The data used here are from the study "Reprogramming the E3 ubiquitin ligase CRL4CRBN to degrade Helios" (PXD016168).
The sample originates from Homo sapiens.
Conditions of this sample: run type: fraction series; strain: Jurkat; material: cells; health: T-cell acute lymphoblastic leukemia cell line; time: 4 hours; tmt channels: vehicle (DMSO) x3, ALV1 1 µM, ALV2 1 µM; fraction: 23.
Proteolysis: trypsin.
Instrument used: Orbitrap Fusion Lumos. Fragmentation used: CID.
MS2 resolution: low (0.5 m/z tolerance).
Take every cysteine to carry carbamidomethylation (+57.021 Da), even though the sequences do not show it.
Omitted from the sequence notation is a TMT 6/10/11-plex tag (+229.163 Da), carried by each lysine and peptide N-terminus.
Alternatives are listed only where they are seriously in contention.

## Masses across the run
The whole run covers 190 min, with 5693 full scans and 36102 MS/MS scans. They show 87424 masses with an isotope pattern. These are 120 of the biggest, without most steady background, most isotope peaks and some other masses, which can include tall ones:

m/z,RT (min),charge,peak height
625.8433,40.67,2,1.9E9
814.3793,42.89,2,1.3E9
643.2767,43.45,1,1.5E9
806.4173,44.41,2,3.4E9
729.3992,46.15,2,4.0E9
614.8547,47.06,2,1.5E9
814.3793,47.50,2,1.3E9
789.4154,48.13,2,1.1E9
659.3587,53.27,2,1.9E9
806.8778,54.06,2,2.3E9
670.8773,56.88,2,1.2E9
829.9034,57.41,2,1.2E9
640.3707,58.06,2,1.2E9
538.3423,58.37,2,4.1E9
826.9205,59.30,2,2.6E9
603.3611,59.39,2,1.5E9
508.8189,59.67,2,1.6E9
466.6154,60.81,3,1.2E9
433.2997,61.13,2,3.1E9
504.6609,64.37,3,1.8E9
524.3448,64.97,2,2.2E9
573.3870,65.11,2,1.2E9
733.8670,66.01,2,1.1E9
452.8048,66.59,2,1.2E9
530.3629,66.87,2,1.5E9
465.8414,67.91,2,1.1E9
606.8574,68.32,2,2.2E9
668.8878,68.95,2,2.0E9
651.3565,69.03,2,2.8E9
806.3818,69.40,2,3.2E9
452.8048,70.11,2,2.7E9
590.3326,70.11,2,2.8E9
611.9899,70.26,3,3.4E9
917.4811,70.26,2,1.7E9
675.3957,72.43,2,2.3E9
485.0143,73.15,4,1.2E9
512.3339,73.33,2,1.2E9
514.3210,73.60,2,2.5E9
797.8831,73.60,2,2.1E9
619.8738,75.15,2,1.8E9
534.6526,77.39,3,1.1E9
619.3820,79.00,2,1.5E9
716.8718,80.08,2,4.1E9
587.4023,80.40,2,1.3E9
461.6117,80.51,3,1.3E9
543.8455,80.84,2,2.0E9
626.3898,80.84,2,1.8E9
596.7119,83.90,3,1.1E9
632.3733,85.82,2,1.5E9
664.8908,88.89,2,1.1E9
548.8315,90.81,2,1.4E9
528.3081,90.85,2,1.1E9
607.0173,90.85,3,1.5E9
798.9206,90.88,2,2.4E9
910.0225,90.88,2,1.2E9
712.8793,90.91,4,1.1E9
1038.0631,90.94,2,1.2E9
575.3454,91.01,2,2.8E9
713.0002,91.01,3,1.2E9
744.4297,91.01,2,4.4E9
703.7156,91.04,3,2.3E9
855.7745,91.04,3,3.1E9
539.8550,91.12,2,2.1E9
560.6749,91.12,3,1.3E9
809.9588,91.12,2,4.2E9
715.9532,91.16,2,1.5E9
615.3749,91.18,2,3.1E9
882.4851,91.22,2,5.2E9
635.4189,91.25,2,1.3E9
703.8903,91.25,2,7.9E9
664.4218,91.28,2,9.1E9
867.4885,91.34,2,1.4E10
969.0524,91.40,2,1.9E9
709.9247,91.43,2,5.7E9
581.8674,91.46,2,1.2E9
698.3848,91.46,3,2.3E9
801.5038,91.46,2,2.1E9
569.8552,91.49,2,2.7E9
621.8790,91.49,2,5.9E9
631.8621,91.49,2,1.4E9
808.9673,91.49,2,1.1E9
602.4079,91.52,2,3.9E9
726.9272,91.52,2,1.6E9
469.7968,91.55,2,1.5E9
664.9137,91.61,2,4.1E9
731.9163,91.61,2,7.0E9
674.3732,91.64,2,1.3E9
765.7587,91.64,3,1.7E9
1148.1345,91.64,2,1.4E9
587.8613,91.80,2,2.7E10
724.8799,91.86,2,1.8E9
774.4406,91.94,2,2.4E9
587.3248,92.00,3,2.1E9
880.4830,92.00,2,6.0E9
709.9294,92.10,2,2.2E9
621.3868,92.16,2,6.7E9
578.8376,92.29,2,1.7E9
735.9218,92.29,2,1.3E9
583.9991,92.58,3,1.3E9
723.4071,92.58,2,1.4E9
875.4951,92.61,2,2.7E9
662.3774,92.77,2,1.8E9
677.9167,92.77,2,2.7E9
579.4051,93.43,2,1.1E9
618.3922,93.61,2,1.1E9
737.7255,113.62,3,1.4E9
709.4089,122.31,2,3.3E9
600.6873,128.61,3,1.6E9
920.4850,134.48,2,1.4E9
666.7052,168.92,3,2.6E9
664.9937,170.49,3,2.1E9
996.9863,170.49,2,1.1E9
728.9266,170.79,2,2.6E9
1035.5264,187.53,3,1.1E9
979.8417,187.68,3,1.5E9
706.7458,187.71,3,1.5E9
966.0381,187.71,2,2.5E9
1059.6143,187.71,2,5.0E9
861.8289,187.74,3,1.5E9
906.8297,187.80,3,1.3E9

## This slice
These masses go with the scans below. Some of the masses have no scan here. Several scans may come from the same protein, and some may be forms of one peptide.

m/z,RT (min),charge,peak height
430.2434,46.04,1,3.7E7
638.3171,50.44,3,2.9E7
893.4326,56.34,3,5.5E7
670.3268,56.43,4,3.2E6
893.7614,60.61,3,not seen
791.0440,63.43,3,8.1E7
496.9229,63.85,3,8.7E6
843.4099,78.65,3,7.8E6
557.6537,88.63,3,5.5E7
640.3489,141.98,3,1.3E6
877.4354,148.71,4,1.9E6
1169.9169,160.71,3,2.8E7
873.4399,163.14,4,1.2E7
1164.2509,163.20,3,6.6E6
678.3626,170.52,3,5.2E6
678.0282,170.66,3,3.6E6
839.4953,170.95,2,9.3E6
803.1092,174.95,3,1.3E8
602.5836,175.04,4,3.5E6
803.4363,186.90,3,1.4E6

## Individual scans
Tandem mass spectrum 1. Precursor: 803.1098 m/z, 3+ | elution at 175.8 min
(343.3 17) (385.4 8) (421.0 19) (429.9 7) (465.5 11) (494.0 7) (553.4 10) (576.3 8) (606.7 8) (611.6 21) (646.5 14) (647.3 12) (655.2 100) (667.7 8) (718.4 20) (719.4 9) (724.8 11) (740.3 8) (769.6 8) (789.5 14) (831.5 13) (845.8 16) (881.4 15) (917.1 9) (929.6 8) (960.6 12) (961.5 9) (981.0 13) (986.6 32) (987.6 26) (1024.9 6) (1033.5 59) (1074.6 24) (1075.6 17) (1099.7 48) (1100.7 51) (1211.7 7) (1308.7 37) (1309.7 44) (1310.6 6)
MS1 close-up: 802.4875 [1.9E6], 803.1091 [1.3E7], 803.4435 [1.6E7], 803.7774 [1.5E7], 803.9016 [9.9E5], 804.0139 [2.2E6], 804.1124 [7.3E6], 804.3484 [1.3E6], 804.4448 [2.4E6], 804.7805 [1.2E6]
Annotated peaks:
b1	343.3
b6 2+	429.9
b7 2+	465.5
b3	553.4
y4	576.3
y10 2+	606.7
y11 2+	655.2
b11 2+	667.7
y6	718.4
y6 isotope	719.4
b12 2+	724.8
y13 2+	740.3
b5-H2O	769.6
y7	831.5
b14 2+	845.8
b15 2+	881.4
b7	929.6
y8	960.6
y8 isotope	961.5
b17 2+	981.0
b8	986.6
y9	1074.6
y9 isotope	1075.6
b9	1099.7
y10	1211.7
y11	1308.7
Peptide matches:
- IPIFSAAGLPHNEIAAQICR (prob. 99%)
Source protein: V-type proton ATPase subunit B, brain isoform (ATP6V1B2, P21281) (or a close relative)

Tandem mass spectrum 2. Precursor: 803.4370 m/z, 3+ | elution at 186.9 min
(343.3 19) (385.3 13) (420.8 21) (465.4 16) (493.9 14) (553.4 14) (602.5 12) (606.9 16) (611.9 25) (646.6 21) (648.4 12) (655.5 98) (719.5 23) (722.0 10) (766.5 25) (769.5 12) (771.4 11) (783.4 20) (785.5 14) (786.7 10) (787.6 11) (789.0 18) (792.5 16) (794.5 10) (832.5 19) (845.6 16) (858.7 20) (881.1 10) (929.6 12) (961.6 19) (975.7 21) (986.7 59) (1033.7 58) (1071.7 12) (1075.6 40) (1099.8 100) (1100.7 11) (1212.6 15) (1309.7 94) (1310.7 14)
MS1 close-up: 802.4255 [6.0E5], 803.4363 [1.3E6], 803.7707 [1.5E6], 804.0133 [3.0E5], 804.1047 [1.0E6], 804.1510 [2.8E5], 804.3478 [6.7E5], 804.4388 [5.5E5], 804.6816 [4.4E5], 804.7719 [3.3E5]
Compared with scan 1, this peptide measures about 0.98 Da heavier. The peaks in common include that scan's b7, b7 2+, b8, b9, b14 2+, b15 2+, y10 2+ and y11 2+.
Annotated peaks:
b1	343.3
b7 2+	465.4
b3	553.4
y10 2+	606.9
y11-H2O 2+	646.6
y5	648.4
y11 2+	655.5
y6	719.5
b5-H2O	769.5
b5	787.6
b13 2+	789.0
y7	832.5
b14 2+	845.6
b6	858.7
b15 2+	881.1
b7	929.6
y8	961.6
b8	986.7
y19 2+	1033.7
y9	1075.6
b9	1099.8
b9 isotope	1100.7
y10	1212.6
y11	1309.7
y11 isotope	1310.7
Peptide matches:
- IPIFSAAGLPHNEIAAQ(+0.98)ICR (prob. 90%)
Source protein: V-type proton ATPase subunit B, brain isoform (ATP6V1B2, P21281) (or a close relative)

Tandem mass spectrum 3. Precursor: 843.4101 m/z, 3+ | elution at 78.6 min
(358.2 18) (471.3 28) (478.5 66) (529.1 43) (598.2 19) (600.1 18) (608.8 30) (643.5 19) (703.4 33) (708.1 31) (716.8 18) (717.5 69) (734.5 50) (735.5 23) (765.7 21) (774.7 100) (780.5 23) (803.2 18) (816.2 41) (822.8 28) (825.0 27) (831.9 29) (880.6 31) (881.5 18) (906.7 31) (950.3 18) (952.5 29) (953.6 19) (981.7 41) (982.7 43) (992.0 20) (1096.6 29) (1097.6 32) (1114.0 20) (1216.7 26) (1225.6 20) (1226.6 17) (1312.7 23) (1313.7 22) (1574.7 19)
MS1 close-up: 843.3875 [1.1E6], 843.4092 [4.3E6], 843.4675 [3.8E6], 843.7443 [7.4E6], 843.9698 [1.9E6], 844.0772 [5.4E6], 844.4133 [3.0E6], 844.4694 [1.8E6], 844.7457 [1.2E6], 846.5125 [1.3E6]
Annotated peaks:
b7 2+	478.5
b8 2+ or y4	529.1
b9 2+	608.8
b10-H2O 2+	643.5
b5	703.4
b11-H2O 2+	708.1
b11 2+	716.8
y6	717.5
b12-H2O 2+	765.7
b12 2+	774.7
b13-H2O 2+	816.2
b13 2+	825.0
y7	880.6
y7 isotope	881.5
b14 2+	906.7
b15 2+	950.3
y8	981.7
y9	1096.6
b9	1216.7
y10	1225.6
y10 isotope	1226.6
y11	1312.7
y11 isotope	1313.7
Peptide matches:
- LGTTTHDTCSEDTYSTLLQR (prob. 99%)
Source protein: Protein FAM193A (FAM193A, P78312)

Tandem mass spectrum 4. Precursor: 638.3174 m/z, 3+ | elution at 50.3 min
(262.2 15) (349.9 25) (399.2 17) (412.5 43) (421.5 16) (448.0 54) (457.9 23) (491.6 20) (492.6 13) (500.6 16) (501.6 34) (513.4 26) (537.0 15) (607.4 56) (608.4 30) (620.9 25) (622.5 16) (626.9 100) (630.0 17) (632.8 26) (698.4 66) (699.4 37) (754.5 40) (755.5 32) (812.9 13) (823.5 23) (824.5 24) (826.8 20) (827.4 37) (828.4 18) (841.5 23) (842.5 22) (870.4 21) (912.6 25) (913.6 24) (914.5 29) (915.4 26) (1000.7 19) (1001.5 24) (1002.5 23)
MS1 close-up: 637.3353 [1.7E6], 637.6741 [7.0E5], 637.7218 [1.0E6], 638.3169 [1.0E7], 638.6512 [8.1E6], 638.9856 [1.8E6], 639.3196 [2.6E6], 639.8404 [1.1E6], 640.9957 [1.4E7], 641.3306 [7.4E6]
Annotated peaks:
y2	262.2
y6 2+	349.9
y3	399.2
y8 2+	457.9
y9 2+	501.6
y4	513.4
y10 2+	537.0
b3	607.4
y6	698.4
y6 isotope	699.4
b4	754.5
b5-H2O	823.5
b13 2+	826.8
y7	827.4
y7 isotope	828.4
b5	841.5
b6	912.6
y8	914.5
y9	1001.5
Peptide matches:
- YTLFSASSEGQNHSR (prob. 99%)
Source protein: Gem-associated protein 5 (GEMIN5, Q8TEQ6)

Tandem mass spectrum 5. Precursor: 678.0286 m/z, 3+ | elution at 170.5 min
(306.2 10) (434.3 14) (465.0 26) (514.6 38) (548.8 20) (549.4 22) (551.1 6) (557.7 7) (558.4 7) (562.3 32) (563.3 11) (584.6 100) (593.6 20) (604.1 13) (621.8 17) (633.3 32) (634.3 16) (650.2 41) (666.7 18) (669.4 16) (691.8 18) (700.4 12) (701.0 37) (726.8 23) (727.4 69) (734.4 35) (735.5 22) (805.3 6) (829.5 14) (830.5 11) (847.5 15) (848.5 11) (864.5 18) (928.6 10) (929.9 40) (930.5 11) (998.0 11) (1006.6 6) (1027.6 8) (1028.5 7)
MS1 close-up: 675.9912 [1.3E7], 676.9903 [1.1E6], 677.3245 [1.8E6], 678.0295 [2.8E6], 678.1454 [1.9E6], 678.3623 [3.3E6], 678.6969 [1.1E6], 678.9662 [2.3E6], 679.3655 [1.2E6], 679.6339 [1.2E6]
Annotated peaks:
y2	306.2
y3	434.3
b7 2+	514.6
b8-H2O 2+	548.8
b8 2+	557.7
a3	558.4
y4	562.3
y4 isotope	563.3
b9-H2O 2+	584.6
b9 2+ or y11-H2O 2+	593.6
y5	633.3
y5 isotope	634.3
b10 2+	650.2
b4	700.4
y6	734.4
b5	829.5
y7	847.5
b6	928.6
b15 2+	929.9
b7	1027.6
b7 isotope	1028.5
Peptide matches:
- ENLNEVVSALTAQQMR (prob. 99%)
Source protein: LysM and putative peptidoglycan-binding domain-containing protein 3 (LYSMD3, Q7Z3D4)

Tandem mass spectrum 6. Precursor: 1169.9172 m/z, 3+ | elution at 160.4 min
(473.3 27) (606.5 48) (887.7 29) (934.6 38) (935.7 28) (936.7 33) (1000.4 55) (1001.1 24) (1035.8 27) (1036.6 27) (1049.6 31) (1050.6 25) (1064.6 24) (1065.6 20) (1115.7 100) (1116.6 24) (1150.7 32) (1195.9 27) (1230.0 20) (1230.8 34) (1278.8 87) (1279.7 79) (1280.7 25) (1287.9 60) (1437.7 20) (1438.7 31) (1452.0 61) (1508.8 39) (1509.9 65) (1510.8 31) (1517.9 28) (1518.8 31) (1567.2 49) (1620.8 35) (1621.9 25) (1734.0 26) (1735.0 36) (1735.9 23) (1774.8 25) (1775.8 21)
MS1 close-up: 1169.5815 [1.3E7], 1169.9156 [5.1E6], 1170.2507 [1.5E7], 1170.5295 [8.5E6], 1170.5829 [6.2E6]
Annotated peaks:
b3	473.3
y3	606.5
y6	934.6
y6 isotope	935.7
b17 2+	1000.4
b18 2+	1035.8
y7	1049.6
y7 isotope	1050.6
b19 2+	1115.7
b21 2+ or y20 2+	1230.0
y10	1437.7
y11	1508.8
y25 2+	1517.9
Peptide matches:
- GADINYANVDGLTALH(+15.99)QACIDDNVDMVK at M+1 (prob. 25%)
- none of these (prob. 75%)
Source protein: Protein phosphatase 1 regulatory subunit 12A (PPP1R12A, O14974), if the peptide is right

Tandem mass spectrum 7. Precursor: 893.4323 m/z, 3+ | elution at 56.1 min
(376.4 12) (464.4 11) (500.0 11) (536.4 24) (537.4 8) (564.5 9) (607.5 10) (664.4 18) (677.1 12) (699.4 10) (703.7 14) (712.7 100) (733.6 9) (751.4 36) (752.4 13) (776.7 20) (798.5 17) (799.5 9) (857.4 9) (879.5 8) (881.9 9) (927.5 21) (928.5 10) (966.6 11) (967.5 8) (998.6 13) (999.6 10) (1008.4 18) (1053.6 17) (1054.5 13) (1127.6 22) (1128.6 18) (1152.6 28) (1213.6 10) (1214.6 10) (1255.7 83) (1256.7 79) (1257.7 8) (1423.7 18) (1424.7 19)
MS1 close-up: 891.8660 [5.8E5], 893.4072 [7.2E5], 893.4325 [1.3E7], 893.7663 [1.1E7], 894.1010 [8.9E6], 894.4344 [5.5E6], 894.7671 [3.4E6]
Annotated peaks:
y1	376.4
b6 2+	464.4
b7 2+	500.0
y2	536.4
y2 isotope	537.4
b8 2+	564.5
y8 2+	607.5
y3	664.4
b10 2+	677.1
b4	699.4
y10 2+	712.7
b11 2+	733.6
y4	751.4
y4 isotope	752.4
y11 2+	776.7
b5	798.5
b5 isotope	799.5
y5	879.5
b6	927.5
b6 isotope	928.5
y6	966.6
y6 isotope	967.5
b7	998.6
b7 isotope	999.6
b16 2+	1008.4
y7	1053.6
y7 isotope	1054.5
b8	1127.6
b8 isotope	1128.6
y8	1213.6
b9	1255.7
b9 isotope	1256.7
y10	1423.7
y10 isotope	1424.7
Peptide matches:
- NEPEVEAEQPLCSSQSQCK (prob. 99%)
Source protein: Gem-associated protein 5 (GEMIN5, Q8TEQ6)

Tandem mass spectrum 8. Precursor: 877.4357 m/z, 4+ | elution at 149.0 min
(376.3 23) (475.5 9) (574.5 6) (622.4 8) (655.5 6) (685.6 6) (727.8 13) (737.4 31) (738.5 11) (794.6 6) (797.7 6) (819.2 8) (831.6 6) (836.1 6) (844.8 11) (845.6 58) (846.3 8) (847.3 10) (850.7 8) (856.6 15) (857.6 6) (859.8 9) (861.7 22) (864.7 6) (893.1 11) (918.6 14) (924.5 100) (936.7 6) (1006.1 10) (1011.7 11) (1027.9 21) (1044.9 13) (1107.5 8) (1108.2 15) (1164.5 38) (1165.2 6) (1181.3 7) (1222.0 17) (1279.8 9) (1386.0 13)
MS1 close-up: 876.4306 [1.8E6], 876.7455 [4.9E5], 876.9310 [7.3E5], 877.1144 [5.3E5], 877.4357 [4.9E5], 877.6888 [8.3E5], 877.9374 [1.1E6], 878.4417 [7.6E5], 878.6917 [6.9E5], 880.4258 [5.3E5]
Annotated peaks:
y1	376.3
y2	475.5
b9 2+	574.5
y3	622.4
y10 2+	727.8
y4	737.4
y4 isotope	738.5
b6-H2O	845.6
b6-NH3	846.3
b15-H2O 2+	850.7
b15 2+	859.8
y23 3+	936.7
b18 2+	1027.9
b19 2+	1107.5
b20 2+	1164.5
b21 2+	1222.0
b24 2+	1386.0
Peptide matches:
- GADINYANVDGLTALHQACIDDNVDM(+15.99)VK (prob. 90%)
Source protein: Protein phosphatase 1 regulatory subunit 12A (PPP1R12A, O14974)

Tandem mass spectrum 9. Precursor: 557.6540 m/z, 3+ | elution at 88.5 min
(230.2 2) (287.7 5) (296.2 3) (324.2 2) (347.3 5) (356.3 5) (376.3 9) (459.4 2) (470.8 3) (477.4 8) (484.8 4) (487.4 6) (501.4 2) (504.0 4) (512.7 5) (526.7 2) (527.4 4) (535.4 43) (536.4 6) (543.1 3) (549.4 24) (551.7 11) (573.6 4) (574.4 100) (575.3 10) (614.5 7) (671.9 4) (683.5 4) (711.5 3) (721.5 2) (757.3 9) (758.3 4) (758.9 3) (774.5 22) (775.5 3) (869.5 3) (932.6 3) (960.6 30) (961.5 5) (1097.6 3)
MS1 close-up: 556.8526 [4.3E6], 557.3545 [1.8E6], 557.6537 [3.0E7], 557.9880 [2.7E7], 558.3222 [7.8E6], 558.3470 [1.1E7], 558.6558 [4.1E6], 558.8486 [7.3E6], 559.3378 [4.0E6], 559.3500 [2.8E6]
Annotated peaks:
y3 2+	287.7
y4 2+	356.3
y1	376.3
y2-H2O	459.4
y2	477.4
b3	501.4
b7 2+	549.4
p-H2O 3+	551.7
y3	574.4
y3 isotope	575.3
b4	614.5
y9 2+	671.9
y4	711.5
b5	774.5
b5 isotope	775.5
b6	960.6
b6 isotope	961.5
b7	1097.6
Peptide matches:
- VTALCWHPTK (prob. 99%)
Source protein: Gem-associated protein 5 (GEMIN5, Q8TEQ6)

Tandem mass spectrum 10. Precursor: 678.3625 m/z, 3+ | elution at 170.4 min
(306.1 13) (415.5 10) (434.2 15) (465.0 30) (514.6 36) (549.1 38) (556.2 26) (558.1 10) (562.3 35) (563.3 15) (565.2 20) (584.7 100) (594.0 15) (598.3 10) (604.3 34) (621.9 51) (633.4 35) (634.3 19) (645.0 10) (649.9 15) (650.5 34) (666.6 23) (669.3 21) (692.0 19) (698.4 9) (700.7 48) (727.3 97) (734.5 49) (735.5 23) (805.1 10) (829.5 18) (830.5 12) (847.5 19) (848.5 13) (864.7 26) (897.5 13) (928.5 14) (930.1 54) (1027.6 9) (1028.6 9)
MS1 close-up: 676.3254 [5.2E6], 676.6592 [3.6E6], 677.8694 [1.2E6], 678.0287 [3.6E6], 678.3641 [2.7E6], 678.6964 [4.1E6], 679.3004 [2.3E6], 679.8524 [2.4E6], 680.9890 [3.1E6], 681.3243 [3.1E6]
Annotated peaks:
y2	306.1
b5 2+ or y7-H2O 2+	415.5
y3	434.2
b8-H2O 2+	549.1
b8 2+	558.1
y4	562.3
y4 isotope	563.3
y5	633.4
y5 isotope	634.3
b10 2+	649.9
b11 2+	700.7
y6	734.5
y6 isotope	735.5
b5	829.5
y7	847.5
y7 isotope	848.5
b6	928.5
b7	1027.6
Peptide matches:
- ENLNEVVSALTAQQMR at M+1 (prob. 98%)
Source protein: LysM and putative peptidoglycan-binding domain-containing protein 3 (LYSMD3, Q7Z3D4)

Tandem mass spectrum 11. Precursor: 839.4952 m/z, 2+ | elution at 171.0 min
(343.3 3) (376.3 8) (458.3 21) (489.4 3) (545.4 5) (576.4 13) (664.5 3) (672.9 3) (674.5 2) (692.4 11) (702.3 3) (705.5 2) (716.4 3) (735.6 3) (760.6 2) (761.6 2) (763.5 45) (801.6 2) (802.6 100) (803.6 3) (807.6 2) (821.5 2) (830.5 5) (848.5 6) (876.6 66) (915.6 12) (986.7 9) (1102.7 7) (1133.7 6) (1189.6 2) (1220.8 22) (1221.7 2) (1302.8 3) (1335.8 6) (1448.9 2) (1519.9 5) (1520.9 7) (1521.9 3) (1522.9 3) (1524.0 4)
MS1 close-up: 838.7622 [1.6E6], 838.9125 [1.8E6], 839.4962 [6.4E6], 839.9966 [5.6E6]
Annotated peaks:
b1	343.3
y1	376.3
b2	458.3
y2	489.4
b3	545.4
y3	576.4
a4	664.5
b4-H2O	674.5
b4	692.4
y4	705.5
a5	735.6
b5	763.5
y5	802.6
y5 isotope	803.6
p-H2O 2+	830.5
a6	848.5
b6	876.6
y6	915.6
y7	986.7
b8	1102.7
y8	1133.7
b9	1189.6
y9	1220.8
y9 isotope	1221.7
b10	1302.8
y10	1335.8
Peptide matches:
- LDSFAIPESLK (prob. 99%)
Source protein: ATP-dependent DNA helicase DDX31 (DDX31, Q9H8H2)

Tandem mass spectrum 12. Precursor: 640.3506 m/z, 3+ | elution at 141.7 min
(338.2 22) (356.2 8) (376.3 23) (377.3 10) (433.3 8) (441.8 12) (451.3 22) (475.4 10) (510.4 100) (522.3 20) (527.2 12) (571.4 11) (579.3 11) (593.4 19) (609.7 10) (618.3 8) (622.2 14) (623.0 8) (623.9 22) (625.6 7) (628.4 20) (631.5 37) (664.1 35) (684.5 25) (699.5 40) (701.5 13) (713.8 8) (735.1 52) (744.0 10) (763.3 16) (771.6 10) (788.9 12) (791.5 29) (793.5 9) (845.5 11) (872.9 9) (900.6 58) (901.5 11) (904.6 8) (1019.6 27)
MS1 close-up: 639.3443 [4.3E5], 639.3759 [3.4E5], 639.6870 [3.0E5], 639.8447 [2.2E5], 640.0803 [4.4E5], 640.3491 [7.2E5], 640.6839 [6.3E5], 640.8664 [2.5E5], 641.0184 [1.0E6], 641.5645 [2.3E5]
Annotated peaks:
y2	338.2
y3-H2O	433.3
y3	451.3
y9 2+	510.4
y4	522.3
b3	571.4
y5	593.4
y11 2+	618.3
b9 2+	628.4
b10 2+	664.1
b4	684.5
b11 2+	699.5
b12 2+	735.1
b5	771.6
b13 2+	791.5
y7	793.5
b14 2+	872.9
b6	900.6
b6 isotope	901.5
y8-H2O	904.6
y9	1019.6
Peptide matches:
- Q(+0.98)VLLSEPEEAAALYR (prob. 98%)
Source protein: Acylamino-acid-releasing enzyme (APEH, P13798)

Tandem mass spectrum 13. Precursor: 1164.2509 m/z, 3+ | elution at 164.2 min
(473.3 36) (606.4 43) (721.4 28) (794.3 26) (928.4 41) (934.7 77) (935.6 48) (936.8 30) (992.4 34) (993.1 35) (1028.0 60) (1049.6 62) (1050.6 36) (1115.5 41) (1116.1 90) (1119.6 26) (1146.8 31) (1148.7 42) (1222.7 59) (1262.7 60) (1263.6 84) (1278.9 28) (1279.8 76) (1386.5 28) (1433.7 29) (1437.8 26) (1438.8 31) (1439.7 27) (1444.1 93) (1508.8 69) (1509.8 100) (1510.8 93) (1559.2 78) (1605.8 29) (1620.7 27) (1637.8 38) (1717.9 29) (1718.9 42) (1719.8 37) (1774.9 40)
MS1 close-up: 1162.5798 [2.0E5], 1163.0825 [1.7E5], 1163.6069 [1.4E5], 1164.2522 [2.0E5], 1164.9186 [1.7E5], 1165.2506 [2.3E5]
Against scan 8, this peptide measures about 15.98 Da lighter. Recurring here: scan 8's b18 2+. Moved by the same mass: that scan's y3 to 606.4, y4 to 721.4.
Annotated peaks:
b3	473.3
y3	606.4
y4	721.4
b14-H2O 2+	794.3
b16 2+	928.4
y6	934.7
y6 isotope	935.6
b17 2+	992.4
b18 2+	1028.0
y7	1049.6
y7 isotope	1050.6
y18 2+	1115.5
a9	1119.6
b10	1262.7
b22 2+ or y21 2+	1278.9
y10	1437.8
y11	1508.8
y25 2+	1509.8
b15	1717.9
Peptide matches:
- GADINYANVDGLTALHQACIDDNVDMVK (prob. 90%)
Source protein: Protein phosphatase 1 regulatory subunit 12A (PPP1R12A, O14974)

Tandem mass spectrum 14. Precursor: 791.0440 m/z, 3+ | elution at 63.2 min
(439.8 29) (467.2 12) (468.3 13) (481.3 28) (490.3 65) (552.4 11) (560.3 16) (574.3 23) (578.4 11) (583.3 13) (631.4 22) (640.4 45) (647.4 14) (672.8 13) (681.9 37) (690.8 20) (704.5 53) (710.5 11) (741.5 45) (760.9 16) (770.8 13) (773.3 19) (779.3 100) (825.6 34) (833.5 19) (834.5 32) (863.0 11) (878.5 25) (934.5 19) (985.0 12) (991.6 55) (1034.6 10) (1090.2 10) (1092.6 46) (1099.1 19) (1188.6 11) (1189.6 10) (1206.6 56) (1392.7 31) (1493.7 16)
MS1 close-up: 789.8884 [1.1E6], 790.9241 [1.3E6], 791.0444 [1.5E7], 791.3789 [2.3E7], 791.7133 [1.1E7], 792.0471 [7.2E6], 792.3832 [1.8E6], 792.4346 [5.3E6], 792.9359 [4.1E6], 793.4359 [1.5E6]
Annotated peaks:
b6 2+	439.8
b7 2+	490.3
b4-H2O	560.3
b4	578.4
b8 2+	583.3
b9-H2O 2+	631.4
b9 2+	640.4
y5	647.4
b10-H2O 2+	681.9
b10 2+	690.8
y6	704.5
b11-H2O 2+	710.5
b5	741.5
b12-H2O 2+	760.9
b13-H2O 2+	825.6
y7	833.5
b13 2+	834.5
b14 2+	863.0
b6	878.5
y8	934.5
y9	991.6
b17 2+	1034.6
b18-H2O 2+	1090.2
y10	1092.6
b18 2+	1099.1
y11-H2O	1188.6
y11-H2O isotope	1189.6
y11	1206.6
y12	1392.7
y13	1493.7
Peptide matches:
- SSSSYHTWNTGTEGPFVER (prob. 99%)
Source protein: Gem-associated protein 5 (GEMIN5, Q8TEQ6)

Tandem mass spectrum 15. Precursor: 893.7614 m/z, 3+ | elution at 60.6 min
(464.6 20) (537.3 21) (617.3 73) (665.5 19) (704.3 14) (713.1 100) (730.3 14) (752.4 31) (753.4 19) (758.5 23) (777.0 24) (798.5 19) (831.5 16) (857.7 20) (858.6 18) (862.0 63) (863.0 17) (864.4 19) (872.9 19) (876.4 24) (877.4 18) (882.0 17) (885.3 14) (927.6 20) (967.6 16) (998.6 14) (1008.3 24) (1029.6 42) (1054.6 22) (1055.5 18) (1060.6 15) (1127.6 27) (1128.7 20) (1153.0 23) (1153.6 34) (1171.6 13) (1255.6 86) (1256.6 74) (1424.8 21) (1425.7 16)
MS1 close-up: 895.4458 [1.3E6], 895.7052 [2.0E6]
Against scan 7, the neutral mass is about 0.99 Da heavier. The peaks in common include that scan's b6, b6 2+, b7, b8, b9, b16 2+, y10 2+ and y11 2+.
Annotated peaks:
b6 2+	464.6
y3	665.5
y10 2+	713.1
y4	752.4
y4 isotope	753.4
y11 2+	777.0
b5	798.5
b6	927.6
y6	967.6
b7	998.6
b16 2+	1008.3
y7	1054.6
b8	1127.6
b8 isotope	1128.7
b18 2+	1153.0
b9	1255.6
b9 isotope	1256.6
y10	1424.8
y10 isotope	1425.7
Peptide matches:
- NEPEVEAEQPLCSSQSQ(+0.98)CK (prob. 95%)
Source protein: Gem-associated protein 5 (GEMIN5, Q8TEQ6)

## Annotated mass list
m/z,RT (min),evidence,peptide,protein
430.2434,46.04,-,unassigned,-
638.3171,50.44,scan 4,YTLFSASSEGQNHSR,GEMIN5
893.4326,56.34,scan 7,NEPEVEAEQPLCSSQSQCK,GEMIN5
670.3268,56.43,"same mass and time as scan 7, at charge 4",NEPEVEAEQPLCSSQSQCK,GEMIN5
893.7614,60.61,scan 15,NEPEVEAEQPLCSSQSQ(+0.98)CK,GEMIN5
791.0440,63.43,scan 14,SSSSYHTWNTGTEGPFVER,GEMIN5
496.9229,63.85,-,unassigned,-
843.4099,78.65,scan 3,LGTTTHDTCSEDTYSTLLQR,FAM193A
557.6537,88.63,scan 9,VTALCWHPTK,GEMIN5
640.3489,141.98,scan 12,Q(+0.98)VLLSEPEEAAALYR,APEH
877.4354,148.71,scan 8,GADINYANVDGLTALHQACIDDNVDM(+15.99)VK,PPP1R12A
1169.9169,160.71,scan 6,GADINYANVDGLTALH(+15.99)QACIDDNVDMVK at M+1 (only a guess),"PPP1R12A, if the peptide is right"
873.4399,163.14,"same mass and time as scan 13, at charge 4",GADINYANVDGLTALHQACIDDNVDMVK,PPP1R12A
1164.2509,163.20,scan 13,GADINYANVDGLTALHQACIDDNVDMVK,PPP1R12A
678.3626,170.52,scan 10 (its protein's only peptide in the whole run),ENLNEVVSALTAQQMR at M+1,LYSMD3 (rests on one peptide)
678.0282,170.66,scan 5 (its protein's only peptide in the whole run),ENLNEVVSALTAQQMR,LYSMD3 (rests on one peptide)
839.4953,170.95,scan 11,LDSFAIPESLK,DDX31
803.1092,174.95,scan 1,IPIFSAAGLPHNEIAAQICR,ATP6V1B2 (or a close relative)
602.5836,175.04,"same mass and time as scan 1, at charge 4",IPIFSAAGLPHNEIAAQICR,ATP6V1B2 (or a close relative)
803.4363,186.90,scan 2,IPIFSAAGLPHNEIAAQ(+0.98)ICR,ATP6V1B2 (or a close relative)

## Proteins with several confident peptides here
- Scans 4, 7, 9, 14 and 15: 4 peptides of Gem-associated protein 5 (GEMIN5, Q8TEQ6). These scans cover residues 321-335, 429-438, 1141-1159 and 1404-1422 of its 1508 residues.